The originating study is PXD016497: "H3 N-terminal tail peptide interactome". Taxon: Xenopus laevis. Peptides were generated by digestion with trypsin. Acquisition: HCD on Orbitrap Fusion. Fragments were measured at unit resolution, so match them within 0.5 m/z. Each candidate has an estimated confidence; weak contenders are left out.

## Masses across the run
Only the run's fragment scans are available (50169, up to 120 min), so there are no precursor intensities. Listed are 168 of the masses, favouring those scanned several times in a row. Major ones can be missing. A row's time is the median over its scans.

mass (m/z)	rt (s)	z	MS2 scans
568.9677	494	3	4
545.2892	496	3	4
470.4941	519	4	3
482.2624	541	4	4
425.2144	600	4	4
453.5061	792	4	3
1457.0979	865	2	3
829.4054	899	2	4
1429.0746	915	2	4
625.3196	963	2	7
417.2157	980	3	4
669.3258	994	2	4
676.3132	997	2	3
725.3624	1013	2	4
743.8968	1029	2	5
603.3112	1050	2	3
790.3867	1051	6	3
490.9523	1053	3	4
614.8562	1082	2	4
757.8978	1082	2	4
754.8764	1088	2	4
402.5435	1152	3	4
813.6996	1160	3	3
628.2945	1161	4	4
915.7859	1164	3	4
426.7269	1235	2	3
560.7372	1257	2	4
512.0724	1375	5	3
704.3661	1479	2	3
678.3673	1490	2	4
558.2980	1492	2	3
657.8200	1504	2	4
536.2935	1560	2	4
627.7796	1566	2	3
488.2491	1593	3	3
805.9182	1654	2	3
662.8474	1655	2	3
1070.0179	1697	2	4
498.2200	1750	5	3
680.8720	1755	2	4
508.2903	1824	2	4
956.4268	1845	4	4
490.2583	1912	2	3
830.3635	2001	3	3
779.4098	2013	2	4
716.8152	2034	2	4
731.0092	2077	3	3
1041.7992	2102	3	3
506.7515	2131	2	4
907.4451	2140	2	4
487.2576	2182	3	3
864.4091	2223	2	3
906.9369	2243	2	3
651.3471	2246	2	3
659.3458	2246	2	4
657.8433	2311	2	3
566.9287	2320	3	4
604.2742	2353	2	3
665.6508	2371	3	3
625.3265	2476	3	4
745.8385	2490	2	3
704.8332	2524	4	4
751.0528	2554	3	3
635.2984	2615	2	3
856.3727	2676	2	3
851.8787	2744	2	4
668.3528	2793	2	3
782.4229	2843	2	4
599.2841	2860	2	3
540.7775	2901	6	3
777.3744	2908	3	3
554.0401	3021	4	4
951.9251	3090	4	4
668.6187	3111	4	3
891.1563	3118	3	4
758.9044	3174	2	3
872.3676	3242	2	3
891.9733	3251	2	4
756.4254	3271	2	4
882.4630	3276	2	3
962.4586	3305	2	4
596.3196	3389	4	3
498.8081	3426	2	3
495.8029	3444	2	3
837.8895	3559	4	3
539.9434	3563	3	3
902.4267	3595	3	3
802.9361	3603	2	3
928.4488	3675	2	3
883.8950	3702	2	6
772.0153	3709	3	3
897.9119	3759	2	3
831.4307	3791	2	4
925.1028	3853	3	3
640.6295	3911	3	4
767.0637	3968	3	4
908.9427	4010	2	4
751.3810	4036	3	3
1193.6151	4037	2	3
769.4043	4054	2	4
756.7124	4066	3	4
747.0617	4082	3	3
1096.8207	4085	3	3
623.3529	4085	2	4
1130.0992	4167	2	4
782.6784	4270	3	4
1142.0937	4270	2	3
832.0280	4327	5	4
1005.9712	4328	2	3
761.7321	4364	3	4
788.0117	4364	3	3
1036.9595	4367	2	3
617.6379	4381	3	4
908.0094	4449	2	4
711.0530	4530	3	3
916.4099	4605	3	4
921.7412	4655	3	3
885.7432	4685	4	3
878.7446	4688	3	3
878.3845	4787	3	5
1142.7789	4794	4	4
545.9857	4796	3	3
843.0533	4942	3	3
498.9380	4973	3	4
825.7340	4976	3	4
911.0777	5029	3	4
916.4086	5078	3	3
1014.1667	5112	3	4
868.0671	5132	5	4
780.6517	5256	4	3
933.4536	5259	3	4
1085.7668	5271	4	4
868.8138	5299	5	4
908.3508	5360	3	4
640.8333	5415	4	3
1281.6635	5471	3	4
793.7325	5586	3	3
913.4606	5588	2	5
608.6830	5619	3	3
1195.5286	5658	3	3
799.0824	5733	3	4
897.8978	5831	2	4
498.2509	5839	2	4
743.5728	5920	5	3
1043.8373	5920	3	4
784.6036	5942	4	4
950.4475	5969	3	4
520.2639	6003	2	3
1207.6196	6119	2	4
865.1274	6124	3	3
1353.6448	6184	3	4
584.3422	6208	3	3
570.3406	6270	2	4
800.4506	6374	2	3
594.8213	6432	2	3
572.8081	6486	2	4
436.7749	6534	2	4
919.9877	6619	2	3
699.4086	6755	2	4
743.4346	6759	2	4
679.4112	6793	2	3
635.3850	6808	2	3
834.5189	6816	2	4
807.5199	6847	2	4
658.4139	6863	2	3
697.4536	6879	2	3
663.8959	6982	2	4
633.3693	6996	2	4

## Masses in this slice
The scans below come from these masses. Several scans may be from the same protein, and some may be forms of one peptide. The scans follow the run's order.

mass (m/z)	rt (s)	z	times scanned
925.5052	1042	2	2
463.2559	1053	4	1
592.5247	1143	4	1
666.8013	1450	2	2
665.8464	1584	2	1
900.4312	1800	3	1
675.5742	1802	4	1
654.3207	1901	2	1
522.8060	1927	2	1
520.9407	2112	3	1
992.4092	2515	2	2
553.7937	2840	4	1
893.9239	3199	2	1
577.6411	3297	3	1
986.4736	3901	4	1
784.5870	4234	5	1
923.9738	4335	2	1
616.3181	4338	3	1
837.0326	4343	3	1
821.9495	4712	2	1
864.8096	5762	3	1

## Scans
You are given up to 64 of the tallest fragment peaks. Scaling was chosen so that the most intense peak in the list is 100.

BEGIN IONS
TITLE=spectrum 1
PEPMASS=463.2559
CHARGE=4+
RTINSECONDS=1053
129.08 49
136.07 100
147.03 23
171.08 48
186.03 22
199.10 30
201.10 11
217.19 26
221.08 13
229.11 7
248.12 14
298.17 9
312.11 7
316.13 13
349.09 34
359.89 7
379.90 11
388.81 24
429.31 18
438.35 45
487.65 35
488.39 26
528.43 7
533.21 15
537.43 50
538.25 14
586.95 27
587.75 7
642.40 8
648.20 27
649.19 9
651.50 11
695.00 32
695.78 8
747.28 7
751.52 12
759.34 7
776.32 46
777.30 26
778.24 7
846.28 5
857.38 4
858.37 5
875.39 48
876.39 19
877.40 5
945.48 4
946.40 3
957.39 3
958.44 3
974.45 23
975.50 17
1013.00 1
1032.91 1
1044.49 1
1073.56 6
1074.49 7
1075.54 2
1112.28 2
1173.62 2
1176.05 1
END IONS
Shortlist:
- YGQISEVVVVKDRETK | 99%
Protein: Cold-inducible RNA-binding protein B (cirbp-b, Q9DED4)
Peak labels: y1-H2O at 129.08, imm Y at 136.07, y1 at 147.03, b2 at 221.08, y2 at 248.12, b3 at 349.09, y6^2+ at 388.81, y7^2+ or b8^2+ at 438.35, y8^2+ at 487.65, b9^2+ at 488.39, y9-H2O^2+ at 528.43, y4 at 533.21, y9^2+ at 537.43, y10^2+ at 586.95, y11-H2O^2+ at 642.40, y5 at 648.20, y5 isotope at 649.19, y11^2+ at 651.50, y12^2+ at 695.00, y13^2+ at 751.52, y6 at 776.32, y7-H2O at 857.38, y7 at 875.39, y8 at 974.45, y9 at 1073.56, b10 at 1074.49, b10 isotope at 1075.54

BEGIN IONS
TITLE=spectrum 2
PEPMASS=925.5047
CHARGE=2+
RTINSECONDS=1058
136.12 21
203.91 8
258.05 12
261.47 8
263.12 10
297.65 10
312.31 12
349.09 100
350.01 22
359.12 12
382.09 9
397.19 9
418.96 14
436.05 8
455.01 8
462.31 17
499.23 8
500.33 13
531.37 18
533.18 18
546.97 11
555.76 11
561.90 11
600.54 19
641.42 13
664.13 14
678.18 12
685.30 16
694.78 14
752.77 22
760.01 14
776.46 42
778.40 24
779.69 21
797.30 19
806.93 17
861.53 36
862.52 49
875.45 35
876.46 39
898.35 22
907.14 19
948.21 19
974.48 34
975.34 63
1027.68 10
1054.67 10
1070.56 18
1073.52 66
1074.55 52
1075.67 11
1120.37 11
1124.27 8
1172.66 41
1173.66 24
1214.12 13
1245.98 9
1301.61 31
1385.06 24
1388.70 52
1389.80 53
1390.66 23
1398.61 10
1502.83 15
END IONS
Same neutral mass as scan 1, in a different charge state and at about the same time. Recurring here: scan 1's b3, y4, y6, y7, y8, y9 and y12^2+.
Shortlist:
- YGQISEVVVVKDRETK | 99%
Protein: Cold-inducible RNA-binding protein B (cirbp-b, Q9DED4)
Peak labels: b3 at 349.09, b3 isotope at 350.01, y3-H2O at 359.12, b4 at 462.31, y4 at 533.18, b6 at 678.18, y12^2+ at 694.78, y6 at 776.46, y7 at 875.45, b8 at 876.46, y8 at 974.48, b9 at 975.34, y9 at 1073.52, y10 at 1172.66, y10 isotope at 1173.66, y11 at 1301.61, y12 at 1388.70, y12 isotope at 1389.80

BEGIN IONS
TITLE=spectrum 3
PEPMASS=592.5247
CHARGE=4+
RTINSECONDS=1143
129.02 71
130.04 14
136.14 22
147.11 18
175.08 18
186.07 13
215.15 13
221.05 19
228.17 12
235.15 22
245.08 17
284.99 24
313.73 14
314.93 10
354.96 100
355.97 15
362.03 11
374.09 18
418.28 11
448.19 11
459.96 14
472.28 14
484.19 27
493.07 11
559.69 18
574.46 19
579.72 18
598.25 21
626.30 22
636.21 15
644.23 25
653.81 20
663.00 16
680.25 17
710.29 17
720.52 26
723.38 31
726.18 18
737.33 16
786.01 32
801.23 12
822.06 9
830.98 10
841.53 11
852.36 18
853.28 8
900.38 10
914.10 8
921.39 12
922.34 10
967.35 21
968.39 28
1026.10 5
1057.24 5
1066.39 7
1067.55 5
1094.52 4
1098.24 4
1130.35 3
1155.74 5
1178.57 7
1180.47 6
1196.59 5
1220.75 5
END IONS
Shortlist:
- VKSPEGQAMDEEVDESGEFKR | 99%
Protein: LOC100037176 protein (LOC100037176, A2VD69)
Peak labels: y1 at 175.08, b2 at 228.17, y8^2+ at 484.19, b6 or y10^2+ at 598.25, y5 at 636.21, y11-H2O^2+ at 653.81, y11^2+ at 663.00, y12^2+ at 720.52, y6 at 723.38, y13^2+ at 786.01, y7 at 852.36, y7 isotope at 853.28, a9 at 900.38, y16^2+ at 914.10, y8 at 967.35, y9 at 1066.39, y9 isotope at 1067.55, y10-NH3 at 1178.57

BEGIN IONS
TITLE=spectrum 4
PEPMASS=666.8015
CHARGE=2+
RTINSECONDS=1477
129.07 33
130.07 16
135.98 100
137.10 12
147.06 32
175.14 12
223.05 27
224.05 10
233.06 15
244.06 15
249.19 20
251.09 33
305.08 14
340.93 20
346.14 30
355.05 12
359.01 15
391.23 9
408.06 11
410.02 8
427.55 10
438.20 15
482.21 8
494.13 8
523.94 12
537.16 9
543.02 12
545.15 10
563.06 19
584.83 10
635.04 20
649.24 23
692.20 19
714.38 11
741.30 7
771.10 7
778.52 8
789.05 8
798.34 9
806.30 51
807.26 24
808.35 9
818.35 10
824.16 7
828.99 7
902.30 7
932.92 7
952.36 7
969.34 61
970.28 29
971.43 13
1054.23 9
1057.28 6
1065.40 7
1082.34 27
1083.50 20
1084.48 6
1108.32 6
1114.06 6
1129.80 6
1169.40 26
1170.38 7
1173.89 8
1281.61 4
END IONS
Shortlist:
- YSLYNEEESAK | 99%
Protein: LOC100037176 protein (LOC100037176, A2VD69)
Peak labels: y1-H2O at 129.07, y1 at 147.06, a2 at 223.05, b2-H2O at 233.06, b2 at 251.09, y3 at 305.08, b3-H2O at 346.14, y5-H2O at 545.15, y5 at 563.06, y6 at 692.20, y7 at 806.30, y7 isotope at 807.26, y8-NH3 at 952.36, y8 at 969.34, y8 isotope at 970.28, y9-NH3 at 1065.40, y9 at 1082.34, y9 isotope at 1083.50, y10 at 1169.40, y10 isotope at 1170.38

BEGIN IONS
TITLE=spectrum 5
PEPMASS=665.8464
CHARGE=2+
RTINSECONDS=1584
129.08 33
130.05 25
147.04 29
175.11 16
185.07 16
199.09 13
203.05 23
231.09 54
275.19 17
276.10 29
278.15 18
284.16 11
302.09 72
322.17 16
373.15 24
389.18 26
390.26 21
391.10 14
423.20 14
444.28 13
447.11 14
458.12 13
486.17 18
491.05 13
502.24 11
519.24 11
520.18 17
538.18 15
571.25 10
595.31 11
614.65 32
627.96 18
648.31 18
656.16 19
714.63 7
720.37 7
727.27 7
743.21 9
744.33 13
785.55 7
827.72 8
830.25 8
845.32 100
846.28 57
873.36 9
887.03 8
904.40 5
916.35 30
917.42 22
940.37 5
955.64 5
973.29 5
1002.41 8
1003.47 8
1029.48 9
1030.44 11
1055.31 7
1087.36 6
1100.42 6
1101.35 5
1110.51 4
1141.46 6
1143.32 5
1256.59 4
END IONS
Shortlist:
- TEALAPSATVDAGK | 99%
Protein: MGC69117 protein (spats2.S, Q6PF30)
Peak labels: y1-H2O at 129.08, y1 at 147.04, a2 at 203.05, b2 at 231.09, y3 at 275.19, b3-H2O at 284.16, b3 at 302.09, y4-NH3 at 373.15, y9^2+ at 423.20, a5 at 458.12, b5 at 486.17, y9 at 845.32, y9 isotope at 846.28, y10 at 916.35, y10 isotope at 917.42, y11 at 1029.48, y12 at 1100.42, b12-NH3 at 1110.51

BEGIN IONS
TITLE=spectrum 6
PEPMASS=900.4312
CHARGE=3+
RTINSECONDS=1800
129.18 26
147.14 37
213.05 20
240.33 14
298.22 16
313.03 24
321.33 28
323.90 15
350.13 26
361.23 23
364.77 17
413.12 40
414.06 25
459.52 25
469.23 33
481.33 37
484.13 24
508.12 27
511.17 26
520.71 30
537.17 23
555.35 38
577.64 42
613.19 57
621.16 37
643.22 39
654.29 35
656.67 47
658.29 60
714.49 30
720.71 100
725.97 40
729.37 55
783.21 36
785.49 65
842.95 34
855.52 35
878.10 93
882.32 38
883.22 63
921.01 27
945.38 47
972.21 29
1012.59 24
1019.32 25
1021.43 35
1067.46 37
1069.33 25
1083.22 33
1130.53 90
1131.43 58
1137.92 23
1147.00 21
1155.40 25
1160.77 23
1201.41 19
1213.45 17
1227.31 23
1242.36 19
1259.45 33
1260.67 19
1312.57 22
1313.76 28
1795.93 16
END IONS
Shortlist:
- DESIRVTHESSAQEGQSEAPSIDVK | 99%
Protein: Ubiquitin carboxyl-terminal hydrolase (uchl3.L, Q5XHE2)
Peak labels: y1 at 147.14, y3 at 361.23, b10^2+ at 577.64, b11^2+ at 621.16, b12^2+ at 656.67, y6 at 658.29, b13^2+ at 720.71, y7 at 729.37, b14^2+ at 785.49, b16^2+ at 878.10, y9 at 945.38, b19-H2O^2+ at 1012.59, b19^2+ at 1021.43, b9 at 1067.46, y11 at 1130.53, y11 isotope at 1131.43, a11 at 1213.45, y12 at 1259.45, b12 at 1312.57

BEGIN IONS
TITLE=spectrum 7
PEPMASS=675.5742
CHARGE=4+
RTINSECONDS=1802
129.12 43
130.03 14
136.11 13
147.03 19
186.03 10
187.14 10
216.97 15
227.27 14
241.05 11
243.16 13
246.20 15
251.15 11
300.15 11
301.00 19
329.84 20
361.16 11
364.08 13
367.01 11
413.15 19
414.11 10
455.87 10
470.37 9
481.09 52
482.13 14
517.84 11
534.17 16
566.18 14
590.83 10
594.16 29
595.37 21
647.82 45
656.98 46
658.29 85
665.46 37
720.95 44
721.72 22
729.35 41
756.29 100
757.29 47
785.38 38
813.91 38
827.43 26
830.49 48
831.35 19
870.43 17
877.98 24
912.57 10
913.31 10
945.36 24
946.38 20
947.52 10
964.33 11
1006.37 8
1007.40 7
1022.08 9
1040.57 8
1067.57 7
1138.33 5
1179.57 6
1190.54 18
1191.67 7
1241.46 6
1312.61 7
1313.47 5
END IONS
The same neutral mass as scan 6, in a different charge state and at about the same time. The peaks in common include scan 6's b13^2+, b14^2+, b16^2+, y1, y3, y6, y7 and y9.
Shortlist:
- DESIRVTHESSAQEGQSEAPSIDVK | 99%
Protein: Ubiquitin carboxyl-terminal hydrolase (uchl3.L, Q5XHE2)
Peak labels: y1-H2O at 129.12, y1 at 147.03, a2 at 216.97, y2 at 246.20, b5^2+ at 301.00, y6^2+ at 329.84, y3 at 361.16, b13^3+ at 481.09, b9^2+ at 534.17, b12-H2O^2+ at 647.82, b12^2+ at 656.98, y6 at 658.29, b13^2+ at 720.95, y7 at 729.35, b14^2+ at 785.38, b15^2+ at 813.91, b16^2+ at 877.98, b17-H2O^2+ at 912.57, y9 at 945.36, b9 at 1067.57, b11 at 1241.46, b12 at 1312.61, b12 isotope at 1313.47

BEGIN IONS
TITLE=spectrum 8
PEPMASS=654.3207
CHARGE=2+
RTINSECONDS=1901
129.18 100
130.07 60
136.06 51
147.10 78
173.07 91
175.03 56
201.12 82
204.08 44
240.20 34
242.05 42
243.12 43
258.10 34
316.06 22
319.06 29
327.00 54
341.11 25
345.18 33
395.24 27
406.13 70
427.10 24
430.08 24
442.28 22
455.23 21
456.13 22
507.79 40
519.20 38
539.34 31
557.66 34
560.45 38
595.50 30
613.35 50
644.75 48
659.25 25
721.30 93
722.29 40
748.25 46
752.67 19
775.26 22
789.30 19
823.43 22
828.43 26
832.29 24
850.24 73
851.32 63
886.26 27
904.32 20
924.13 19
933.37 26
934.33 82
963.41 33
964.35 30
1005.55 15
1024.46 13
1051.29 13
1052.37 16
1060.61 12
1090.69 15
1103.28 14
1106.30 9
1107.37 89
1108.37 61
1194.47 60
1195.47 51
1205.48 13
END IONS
Shortlist:
- LSGSLESDISDGK | 99%
Protein: LOC100037176 protein (LOC100037176, A2VD69)
Peak labels: y1 at 147.10, a2 at 173.07, b2 at 201.12, y2 at 204.08, b3 at 258.10, y3 at 319.06, b4 at 345.18, y4 at 406.13, y5 at 519.20, y7 at 721.30, y7 isotope at 722.29, b8 at 789.30, y8-H2O at 832.29, y8 at 850.24, y9 at 963.41, y11 at 1107.37, y11 isotope at 1108.37, y12 at 1194.47, y12 isotope at 1195.47

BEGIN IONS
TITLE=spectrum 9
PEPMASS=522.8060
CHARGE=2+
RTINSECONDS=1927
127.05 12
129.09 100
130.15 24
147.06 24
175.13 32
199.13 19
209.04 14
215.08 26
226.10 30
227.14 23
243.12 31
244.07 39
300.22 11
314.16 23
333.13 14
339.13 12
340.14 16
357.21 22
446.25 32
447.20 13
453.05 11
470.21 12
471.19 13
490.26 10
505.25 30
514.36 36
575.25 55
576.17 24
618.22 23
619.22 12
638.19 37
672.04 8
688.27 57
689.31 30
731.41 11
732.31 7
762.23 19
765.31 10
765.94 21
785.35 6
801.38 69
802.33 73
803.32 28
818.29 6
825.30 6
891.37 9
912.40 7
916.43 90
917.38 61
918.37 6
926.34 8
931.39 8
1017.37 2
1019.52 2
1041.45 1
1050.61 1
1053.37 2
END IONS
Shortlist:
- KDLLELASR | 99%
Protein: Vigilin (hdlbp.S, A0A1L8G4G8)
Peak labels: y1 at 175.13, b2-H2O at 226.10, b2 at 244.07, b5^2+ at 300.22, y3 at 333.13, b3-H2O at 339.13, b3-NH3 at 340.14, b3 at 357.21, y4 at 446.25, y4 isotope at 447.20, b4 at 470.21, y5 at 575.25, y5 isotope at 576.17, y6 at 688.27, y6 isotope at 689.31, b7-H2O at 765.31, y7 at 801.38, y8 at 916.43, y8 isotope at 917.38

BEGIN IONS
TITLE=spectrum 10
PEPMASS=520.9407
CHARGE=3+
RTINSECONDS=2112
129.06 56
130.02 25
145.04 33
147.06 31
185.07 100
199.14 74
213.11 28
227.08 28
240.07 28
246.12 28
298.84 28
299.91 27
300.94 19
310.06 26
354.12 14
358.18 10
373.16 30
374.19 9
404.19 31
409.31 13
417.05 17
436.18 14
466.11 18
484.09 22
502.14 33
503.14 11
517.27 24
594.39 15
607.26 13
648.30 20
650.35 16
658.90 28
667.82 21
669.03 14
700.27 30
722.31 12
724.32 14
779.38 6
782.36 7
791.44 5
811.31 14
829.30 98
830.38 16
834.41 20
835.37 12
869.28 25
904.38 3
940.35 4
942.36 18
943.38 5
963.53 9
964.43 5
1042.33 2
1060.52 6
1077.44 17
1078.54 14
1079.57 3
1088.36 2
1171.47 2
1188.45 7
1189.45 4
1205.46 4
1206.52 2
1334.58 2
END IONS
Shortlist:
- IIEQNEWMIKEK | 99%
Protein: LOC100037176 protein (LOC100037176, A2VD69)
Peak labels: y1-H2O at 129.06, y1 at 147.06, a2 at 199.14, b2 at 227.08, y3 at 404.19, b4-H2O at 466.11, b4 at 484.09, y4 at 517.27, y9-H2O^2+ at 594.39, y5 at 648.30, y10-H2O^2+ at 658.90, y10^2+ at 667.82, y11^2+ at 724.32, y6 at 834.41, y6 isotope at 835.37, y7 at 963.53, y7 isotope at 964.43, y8-NH3 at 1060.52, y8 at 1077.44, y8 isotope at 1078.54, y9-NH3 at 1188.45, y9-NH3 isotope at 1189.45, y9 at 1205.46, y9 isotope at 1206.52, y10 at 1334.58

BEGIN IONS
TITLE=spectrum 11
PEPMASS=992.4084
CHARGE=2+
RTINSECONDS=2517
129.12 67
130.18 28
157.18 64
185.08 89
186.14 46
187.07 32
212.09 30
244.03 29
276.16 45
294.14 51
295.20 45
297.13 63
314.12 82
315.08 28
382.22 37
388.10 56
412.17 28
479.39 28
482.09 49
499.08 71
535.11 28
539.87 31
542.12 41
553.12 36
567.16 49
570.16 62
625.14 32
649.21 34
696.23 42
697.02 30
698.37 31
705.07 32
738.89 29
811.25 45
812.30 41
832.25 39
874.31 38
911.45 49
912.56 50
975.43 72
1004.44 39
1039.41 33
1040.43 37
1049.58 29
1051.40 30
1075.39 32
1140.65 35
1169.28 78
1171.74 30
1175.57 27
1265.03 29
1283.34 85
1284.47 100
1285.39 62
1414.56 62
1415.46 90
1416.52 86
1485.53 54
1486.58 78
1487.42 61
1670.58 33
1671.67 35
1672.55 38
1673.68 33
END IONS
Shortlist:
- SPEGQAMDEEVDESGEFK | 99%
Protein: LOC100037176 protein (LOC100037176, A2VD69)
Peak labels: y1-H2O at 129.12, a2 at 157.18, b2 at 185.08, y2-H2O at 276.16, y2 at 294.14, b3 at 314.12, b5-NH3 at 482.09, b5 at 499.08, b6-NH3 at 553.12, y5 at 567.16, b6 at 570.16, y6 at 696.23, y7 at 811.25, y9 at 1039.41, y11 at 1283.34, y12 at 1414.56, y13 at 1485.53, y15 at 1670.58, y15 isotope at 1671.67

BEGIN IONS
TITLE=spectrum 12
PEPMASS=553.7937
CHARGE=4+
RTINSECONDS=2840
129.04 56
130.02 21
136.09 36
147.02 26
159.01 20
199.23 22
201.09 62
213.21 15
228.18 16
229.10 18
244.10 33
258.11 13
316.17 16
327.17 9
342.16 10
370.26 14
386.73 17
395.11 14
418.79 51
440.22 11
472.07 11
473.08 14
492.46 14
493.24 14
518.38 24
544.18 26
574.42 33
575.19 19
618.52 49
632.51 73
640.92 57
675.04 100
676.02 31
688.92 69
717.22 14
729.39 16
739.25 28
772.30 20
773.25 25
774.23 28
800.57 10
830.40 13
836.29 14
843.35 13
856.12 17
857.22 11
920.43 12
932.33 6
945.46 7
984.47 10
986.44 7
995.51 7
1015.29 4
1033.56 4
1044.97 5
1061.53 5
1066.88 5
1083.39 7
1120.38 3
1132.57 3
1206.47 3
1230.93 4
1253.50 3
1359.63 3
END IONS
Shortlist:
- QVTKIYCETTEKASEIIQK | 99%
Protein: SGNH hydrolase-type esterase domain-containing protein (XELAEV_18020322mg, A0A974D710)
Peak labels: y1-H2O at 129.04, imm Y at 136.09, y1 at 147.02, b2 at 228.18, b4^2+ at 229.10, y2-NH3 at 258.11, y3-H2O at 370.26, b7^2+ at 418.79, b4-NH3 at 440.22, y12^2+ at 688.92, y6 at 717.22, b7 at 836.29, y12-NH3 at 1359.63

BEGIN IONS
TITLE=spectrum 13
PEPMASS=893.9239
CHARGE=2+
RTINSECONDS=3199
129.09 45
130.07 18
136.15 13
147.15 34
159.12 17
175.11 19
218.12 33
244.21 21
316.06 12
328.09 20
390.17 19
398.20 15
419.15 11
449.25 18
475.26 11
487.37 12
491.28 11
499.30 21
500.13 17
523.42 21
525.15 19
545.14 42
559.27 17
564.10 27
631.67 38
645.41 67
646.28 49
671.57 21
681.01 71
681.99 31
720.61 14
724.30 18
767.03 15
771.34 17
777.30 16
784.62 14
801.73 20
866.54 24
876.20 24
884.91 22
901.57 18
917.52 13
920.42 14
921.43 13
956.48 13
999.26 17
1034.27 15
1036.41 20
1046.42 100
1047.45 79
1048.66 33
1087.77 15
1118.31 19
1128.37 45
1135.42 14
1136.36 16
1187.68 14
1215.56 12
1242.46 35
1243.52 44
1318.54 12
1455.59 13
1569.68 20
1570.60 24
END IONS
Shortlist:
- SRGFGFVTFENPDDAK | 99%
Protein: Cold-inducible RNA-binding protein B (cirbp-b, Q9DED4)
Peak labels: y1-H2O at 129.09, y1 at 147.15, y2 at 218.12, b2 at 244.21, y3-NH3 at 316.06, b5-H2O at 487.37, y5 at 545.14, y7-NH3 at 771.34, prec-H2O^2+ at 884.91, b9 at 999.26, y9 at 1036.41, b10 at 1128.37, y10 at 1135.42, b11 at 1242.46, b14 at 1569.68, b14 isotope at 1570.60

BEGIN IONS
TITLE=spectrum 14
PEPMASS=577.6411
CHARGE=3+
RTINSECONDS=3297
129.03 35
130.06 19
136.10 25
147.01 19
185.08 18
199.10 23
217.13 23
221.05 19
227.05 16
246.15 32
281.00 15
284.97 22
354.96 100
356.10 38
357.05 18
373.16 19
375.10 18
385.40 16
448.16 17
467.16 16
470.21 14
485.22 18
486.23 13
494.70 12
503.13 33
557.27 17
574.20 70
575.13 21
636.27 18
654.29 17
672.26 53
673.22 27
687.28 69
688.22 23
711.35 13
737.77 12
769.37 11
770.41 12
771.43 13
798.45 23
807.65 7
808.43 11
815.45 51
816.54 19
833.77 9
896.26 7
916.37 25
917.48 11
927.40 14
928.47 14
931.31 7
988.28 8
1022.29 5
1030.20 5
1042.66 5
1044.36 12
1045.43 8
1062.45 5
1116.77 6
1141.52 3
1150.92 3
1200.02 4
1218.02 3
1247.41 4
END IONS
Shortlist:
- KEVISDPFQLAQEAR | 99%
Protein: Arsenite methyltransferase (XELAEV_18003905mg, A0AA97PYG4)
Peak labels: y2 at 246.15, y3 at 375.10, b7^2+ at 385.40, b4 at 470.21, y4-H2O at 485.22, y4 at 503.13, b5 at 557.27, y5 at 574.20, y5 isotope at 575.13, b6-H2O at 654.29, b6 at 672.26, b6 isotope at 673.22, y6 at 687.28, y6 isotope at 688.22, y13^2+ at 737.77, b7 at 769.37, y7 at 815.45, y7 isotope at 816.54, b8 at 916.37, b8 isotope at 917.48, b9 at 1044.36, b9 isotope at 1045.43

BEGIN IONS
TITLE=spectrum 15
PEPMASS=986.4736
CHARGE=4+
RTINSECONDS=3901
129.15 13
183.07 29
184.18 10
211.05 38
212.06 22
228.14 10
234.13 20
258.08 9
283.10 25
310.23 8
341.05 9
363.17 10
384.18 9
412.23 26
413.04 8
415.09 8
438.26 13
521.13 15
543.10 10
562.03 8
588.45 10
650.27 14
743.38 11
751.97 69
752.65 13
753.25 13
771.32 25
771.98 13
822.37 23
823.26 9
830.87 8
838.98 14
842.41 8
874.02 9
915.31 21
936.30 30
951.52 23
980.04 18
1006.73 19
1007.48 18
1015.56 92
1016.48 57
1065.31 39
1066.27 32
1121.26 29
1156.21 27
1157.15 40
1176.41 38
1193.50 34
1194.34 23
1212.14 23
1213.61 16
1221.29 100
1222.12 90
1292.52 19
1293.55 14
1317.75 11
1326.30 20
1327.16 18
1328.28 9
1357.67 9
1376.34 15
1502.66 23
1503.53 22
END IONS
Shortlist:
- EFGVQIKFPDREETPQGAPNAEPLVQENGDEGTESK | 90%
Protein: Vigilin (hdlbp.S, A0A1L8G4G8)
Peak labels: y1-H2O at 129.15, y2 at 234.13, y3 at 363.17, b4-H2O at 415.09, y5 at 521.13, y6 at 650.27, y14^2+ at 751.97, y8 at 822.37, y8 isotope at 823.26, b14^2+ at 838.98, y9 at 936.30, b16^2+ at 951.52, b17^2+ at 980.04, b18^2+ at 1015.56, y10 at 1065.31, y10 isotope at 1066.27, b20^2+ at 1121.26, y11 at 1193.50, y11 isotope at 1194.34, b22-H2O^2+ at 1212.14, b22^2+ at 1221.29, y12 at 1292.52, y12 isotope at 1293.55, b11 at 1317.75, b24^2+ at 1326.30, y14 at 1502.66, y14 isotope at 1503.53

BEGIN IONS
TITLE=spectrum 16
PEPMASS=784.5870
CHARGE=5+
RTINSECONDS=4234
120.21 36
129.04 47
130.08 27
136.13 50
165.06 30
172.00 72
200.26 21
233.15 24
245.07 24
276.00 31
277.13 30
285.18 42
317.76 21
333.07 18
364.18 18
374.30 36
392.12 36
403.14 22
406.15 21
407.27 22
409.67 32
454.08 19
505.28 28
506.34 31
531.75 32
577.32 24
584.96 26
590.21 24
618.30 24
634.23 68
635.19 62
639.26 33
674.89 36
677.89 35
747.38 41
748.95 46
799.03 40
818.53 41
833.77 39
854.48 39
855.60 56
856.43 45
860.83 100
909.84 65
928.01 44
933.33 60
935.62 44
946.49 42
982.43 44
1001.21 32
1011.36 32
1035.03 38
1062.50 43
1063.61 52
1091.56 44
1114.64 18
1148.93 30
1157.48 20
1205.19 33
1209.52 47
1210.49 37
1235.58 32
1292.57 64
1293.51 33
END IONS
Shortlist:
- GNLYELDGRKPFPVNHGQTNEETLFEDAIEVCRK | 90%
Protein: Ubiquitin carboxyl-terminal hydrolase (uchl3.L, Q5XHE2)
Peak labels: imm F at 120.21, y1-H2O at 129.04, imm Y at 136.13, b2 at 172.00, b3 or y2-H2O at 285.18, y5^2+ at 317.76, y6^2+ at 374.30, b7^2+ at 403.14, y3 at 406.15, y7^2+ at 409.67, y4 at 505.28, y9^2+ at 531.75, b5 at 577.32, y5 at 634.23, y6 at 747.38, y7 at 818.53, y8 at 933.33, y9 at 1062.50, y10 at 1209.52, y10 isotope at 1210.49

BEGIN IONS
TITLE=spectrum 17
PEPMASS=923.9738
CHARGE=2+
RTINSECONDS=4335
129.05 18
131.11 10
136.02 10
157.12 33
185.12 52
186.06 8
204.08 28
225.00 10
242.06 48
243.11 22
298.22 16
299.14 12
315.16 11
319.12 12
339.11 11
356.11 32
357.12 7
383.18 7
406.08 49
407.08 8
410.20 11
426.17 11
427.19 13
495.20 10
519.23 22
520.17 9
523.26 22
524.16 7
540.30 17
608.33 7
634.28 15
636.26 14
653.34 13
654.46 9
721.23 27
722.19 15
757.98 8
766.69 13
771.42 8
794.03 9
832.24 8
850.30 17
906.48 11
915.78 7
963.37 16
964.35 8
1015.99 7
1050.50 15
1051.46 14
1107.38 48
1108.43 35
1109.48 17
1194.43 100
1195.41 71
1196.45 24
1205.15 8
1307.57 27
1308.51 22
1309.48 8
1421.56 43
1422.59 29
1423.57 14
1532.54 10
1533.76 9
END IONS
Relative to scan 8, this peptide measures about 539.31 Da heavier. The peaks in common include scan 8's y3, y4, y5, y7, y8, y9, y11 and y12.
Shortlist:
- AILQNLSGSLESDISDGK | 99%
Protein: LOC100037176 protein (LOC100037176, A2VD69)
Peak labels: y1-H2O at 129.05, a2 at 157.12, b2 at 185.12, y2 at 204.08, b3 at 298.22, y3 at 319.12, y4 at 406.08, y4 isotope at 407.08, b4 at 426.17, y5 at 519.23, y5 isotope at 520.17, b5-NH3 at 523.26, b5-NH3 isotope at 524.16, b5 at 540.30, y6 at 634.28, b6-NH3 at 636.26, b6 at 653.34, y7 at 721.23, y7 isotope at 722.19, y8-H2O at 832.24, y8 at 850.30, y9 at 963.37, y9 isotope at 964.35, y10 at 1050.50, y11 at 1107.38, y11 isotope at 1108.43, y12 at 1194.43, y12 isotope at 1195.41, y13 at 1307.57, y13 isotope at 1308.51, y14 at 1421.56, y14 isotope at 1422.59

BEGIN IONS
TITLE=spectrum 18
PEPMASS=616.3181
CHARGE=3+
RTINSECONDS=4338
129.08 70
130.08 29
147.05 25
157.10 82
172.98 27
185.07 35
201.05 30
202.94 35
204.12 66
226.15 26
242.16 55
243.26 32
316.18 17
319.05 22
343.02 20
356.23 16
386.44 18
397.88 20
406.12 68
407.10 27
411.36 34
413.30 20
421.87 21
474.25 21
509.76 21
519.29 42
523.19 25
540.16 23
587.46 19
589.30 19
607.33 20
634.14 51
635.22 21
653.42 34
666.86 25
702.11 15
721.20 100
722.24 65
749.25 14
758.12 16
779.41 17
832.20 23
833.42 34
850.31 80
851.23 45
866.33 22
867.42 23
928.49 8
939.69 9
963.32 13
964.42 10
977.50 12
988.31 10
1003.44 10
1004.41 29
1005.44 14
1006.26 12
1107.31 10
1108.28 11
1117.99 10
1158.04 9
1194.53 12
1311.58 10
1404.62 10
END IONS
The same neutral mass as scan 17, at another charge and at about the same time. Shared peaks include scan 17's y3, y4, y5, y6, y7, y8, y9 and y12.
Shortlist:
- AILQNLSGSLESDISDGK | 99%
Protein: LOC100037176 protein (LOC100037176, A2VD69)
Peak labels: y1-H2O at 129.08, y1 at 147.05, a2 at 157.10, b2 at 185.07, y2 at 204.12, y3 at 319.05, y4 at 406.12, y5 at 519.29, b5-NH3 at 523.19, b5 at 540.16, b12^2+ at 607.33, y6 at 634.14, y6 isotope at 635.22, b6 at 653.42, y7 at 721.20, b8-H2O at 779.41, y8 at 850.31, y8 isotope at 851.23, b9-NH3 at 867.42, y9 at 963.32, y9 isotope at 964.42, y12 at 1194.53, b13-NH3 at 1311.58, y14-NH3 at 1404.62

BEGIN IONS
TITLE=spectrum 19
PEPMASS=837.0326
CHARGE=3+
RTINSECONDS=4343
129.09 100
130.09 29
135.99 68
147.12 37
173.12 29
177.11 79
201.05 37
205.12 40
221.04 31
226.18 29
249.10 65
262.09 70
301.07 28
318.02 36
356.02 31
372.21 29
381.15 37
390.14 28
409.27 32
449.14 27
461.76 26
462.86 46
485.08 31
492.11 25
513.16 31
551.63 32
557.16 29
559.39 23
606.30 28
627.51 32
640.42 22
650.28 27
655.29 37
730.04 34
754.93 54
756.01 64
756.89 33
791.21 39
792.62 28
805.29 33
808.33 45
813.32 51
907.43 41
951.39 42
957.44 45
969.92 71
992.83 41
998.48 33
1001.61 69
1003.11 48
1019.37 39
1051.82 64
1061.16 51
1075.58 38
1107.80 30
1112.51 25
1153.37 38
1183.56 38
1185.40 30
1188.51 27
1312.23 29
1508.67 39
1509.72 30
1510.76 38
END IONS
Shortlist:
- GFGFVTFENPDDAKDAM[+15.9949]MAMNGK | 55%
- GFGFVTFENPDDAKDAMM[+15.9949]AMNGK | 45%
Protein: Cold-inducible RNA-binding protein B (cirbp-b, Q9DED4)
Peak labels under the best match: y1-H2O at 129.09, y1 at 147.12, a2 at 177.11, b2 at 205.12, b3 at 262.09, y3-NH3 at 301.07, y3 at 318.02, b4 at 409.27, y4 at 449.14, y10^2+ at 557.16, b11^2+ at 606.30, y12^2+ at 650.28, y14^2+ at 756.01, y15^2+ at 813.32, y17^2+ at 951.39, y18^2+ at 1001.61, y10 at 1112.51, y21^2+ or b21^2+ at 1153.37, y11 at 1183.56, y14 at 1510.76

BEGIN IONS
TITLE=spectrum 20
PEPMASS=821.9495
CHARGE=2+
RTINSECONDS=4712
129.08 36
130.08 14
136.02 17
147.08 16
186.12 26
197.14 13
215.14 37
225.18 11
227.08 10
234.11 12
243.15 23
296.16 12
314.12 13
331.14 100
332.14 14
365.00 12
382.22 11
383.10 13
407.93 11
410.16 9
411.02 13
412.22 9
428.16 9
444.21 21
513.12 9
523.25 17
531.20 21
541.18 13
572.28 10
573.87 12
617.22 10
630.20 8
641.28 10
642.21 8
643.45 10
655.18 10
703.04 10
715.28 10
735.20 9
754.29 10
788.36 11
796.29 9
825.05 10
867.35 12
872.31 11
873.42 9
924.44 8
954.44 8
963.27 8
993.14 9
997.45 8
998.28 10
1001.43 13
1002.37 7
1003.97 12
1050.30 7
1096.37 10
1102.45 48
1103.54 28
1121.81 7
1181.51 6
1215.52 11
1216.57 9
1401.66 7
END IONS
Shortlist:
- ELANITELEVSIPSK | 99%
Protein: a variant or close relative of Vigilin (hdlbp.S, A0A1L8G4G8)
Peak labels: y1-H2O at 129.08, y1 at 147.08, a2 at 215.14, y2 at 234.11, b2 at 243.15, b3-H2O at 296.16, b3 at 314.12, y3 at 331.14, b4-H2O at 410.16, b4 at 428.16, y4 at 444.21, b5-H2O at 523.25, y5 at 531.20, b5 at 541.18, y6 at 630.20, b7-NH3 at 754.29, b8-NH3 at 867.35, y8 at 872.31, y9 at 1001.43, y9 isotope at 1002.37, y10 at 1102.45, y10 isotope at 1103.54, b11-H2O at 1181.51, y11 at 1215.52, y11 isotope at 1216.57

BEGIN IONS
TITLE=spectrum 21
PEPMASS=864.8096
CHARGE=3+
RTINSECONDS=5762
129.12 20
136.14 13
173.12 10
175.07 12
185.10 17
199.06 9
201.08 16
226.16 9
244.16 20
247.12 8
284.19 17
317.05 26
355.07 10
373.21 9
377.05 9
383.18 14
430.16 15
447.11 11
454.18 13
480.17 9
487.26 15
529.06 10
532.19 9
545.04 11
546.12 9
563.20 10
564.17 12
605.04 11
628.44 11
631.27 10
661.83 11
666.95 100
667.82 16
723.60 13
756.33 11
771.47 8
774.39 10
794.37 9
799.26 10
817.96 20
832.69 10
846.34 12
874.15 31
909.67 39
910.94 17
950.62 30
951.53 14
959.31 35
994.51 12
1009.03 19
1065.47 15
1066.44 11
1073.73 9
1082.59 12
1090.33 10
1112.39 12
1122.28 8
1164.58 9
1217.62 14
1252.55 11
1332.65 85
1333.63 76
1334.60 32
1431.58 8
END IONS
Shortlist:
- ISNDFVVALSTLPAVDHQVVAVAAR | 99%
Protein: Trans-1,2-dihydrobenzene-1,2-diol dehydrogenase (dhdh, Q6DKE0)
Peak labels: a2 at 173.12, y1 at 175.07, b2 at 201.08, y5^2+ at 244.16, y3 at 317.05, b4 at 430.16, y5 at 487.26, b12^2+ at 631.27, y13^2+ at 666.95, y14^2+ at 723.60, y15^2+ at 774.39, b8 at 846.34, y17^2+ at 874.15, y18^2+ at 909.67, y9 or y19-NH3^2+ at 950.62, y19^2+ at 959.31, y20^2+ at 1009.03, y10 at 1065.47, y10 isotope at 1066.44, y21^2+ at 1082.59, y11 at 1164.58, y12-H2O at 1217.62, y13 at 1332.65, y13 isotope at 1333.63

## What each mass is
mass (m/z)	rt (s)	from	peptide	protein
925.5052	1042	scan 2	YGQISEVVVVKDRETK	cirbp-b
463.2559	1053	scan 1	YGQISEVVVVKDRETK	cirbp-b
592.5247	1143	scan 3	VKSPEGQAMDEEVDESGEFKR	LOC100037176 protein (A2VD69)
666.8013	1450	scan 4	YSLYNEEESAK	LOC100037176 protein (A2VD69)
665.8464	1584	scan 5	TEALAPSATVDAGK	spats2.S
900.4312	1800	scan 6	DESIRVTHESSAQEGQSEAPSIDVK	uchl3.L
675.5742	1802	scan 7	DESIRVTHESSAQEGQSEAPSIDVK	uchl3.L
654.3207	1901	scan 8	LSGSLESDISDGK	LOC100037176 protein (A2VD69)
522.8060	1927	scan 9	KDLLELASR	hdlbp.S
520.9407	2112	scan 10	IIEQNEWMIKEK	LOC100037176 protein (A2VD69)
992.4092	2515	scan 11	SPEGQAMDEEVDESGEFK	LOC100037176 protein (A2VD69)
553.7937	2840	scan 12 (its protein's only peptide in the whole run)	QVTKIYCETTEKASEIIQK	SGNH hydrolase-type esterase domain-containing protein (A0A974D710) (rests on one peptide)
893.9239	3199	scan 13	SRGFGFVTFENPDDAK	cirbp-b
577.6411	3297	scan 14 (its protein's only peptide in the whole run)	KEVISDPFQLAQEAR	Arsenite methyltransferase (A0AA97PYG4) (rests on one peptide)
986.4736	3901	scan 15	EFGVQIKFPDREETPQGAPNAEPLVQENGDEGTESK	hdlbp.S
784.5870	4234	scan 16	GNLYELDGRKPFPVNHGQTNEETLFEDAIEVCRK	uchl3.L
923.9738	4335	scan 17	AILQNLSGSLESDISDGK	LOC100037176 protein (A2VD69)
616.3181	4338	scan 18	AILQNLSGSLESDISDGK	LOC100037176 protein (A2VD69)
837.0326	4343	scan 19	GFGFVTFENPDDAKDAM[+15.9949]MAMNGK (site uncertain)	cirbp-b
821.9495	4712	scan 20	ELANITELEVSIPSK	a variant or close relative of hdlbp.S
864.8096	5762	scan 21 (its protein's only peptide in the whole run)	ISNDFVVALSTLPAVDHQVVAVAAR	dhdh (rests on one peptide)

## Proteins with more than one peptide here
- Scans 1, 2, 13 and 19: 3 peptides of Cold-inducible RNA-binding protein B (cirbp-b, Q9DED4). These scans cover residues 28-43 and 45-69 of its 166 residues.
- Scans 3, 4, 8, 10, 11, 17 and 18: 6 peptides of LOC100037176 protein (LOC100037176, A2VD69). These scans cover residues 149-169, 393-403, 407-424 and 540-551 of its 611 residues.
- Scans 6, 7 and 16: 2 peptides of Ubiquitin carboxyl-terminal hydrolase (uchl3.L, Q5XHE2). These scans cover residues 141-165 and 178-211 of its 230 residues.
- Scans 9, 15 and 20: 3 peptides of Vigilin (hdlbp.S, A0A1L8G4G8) or of its close relatives.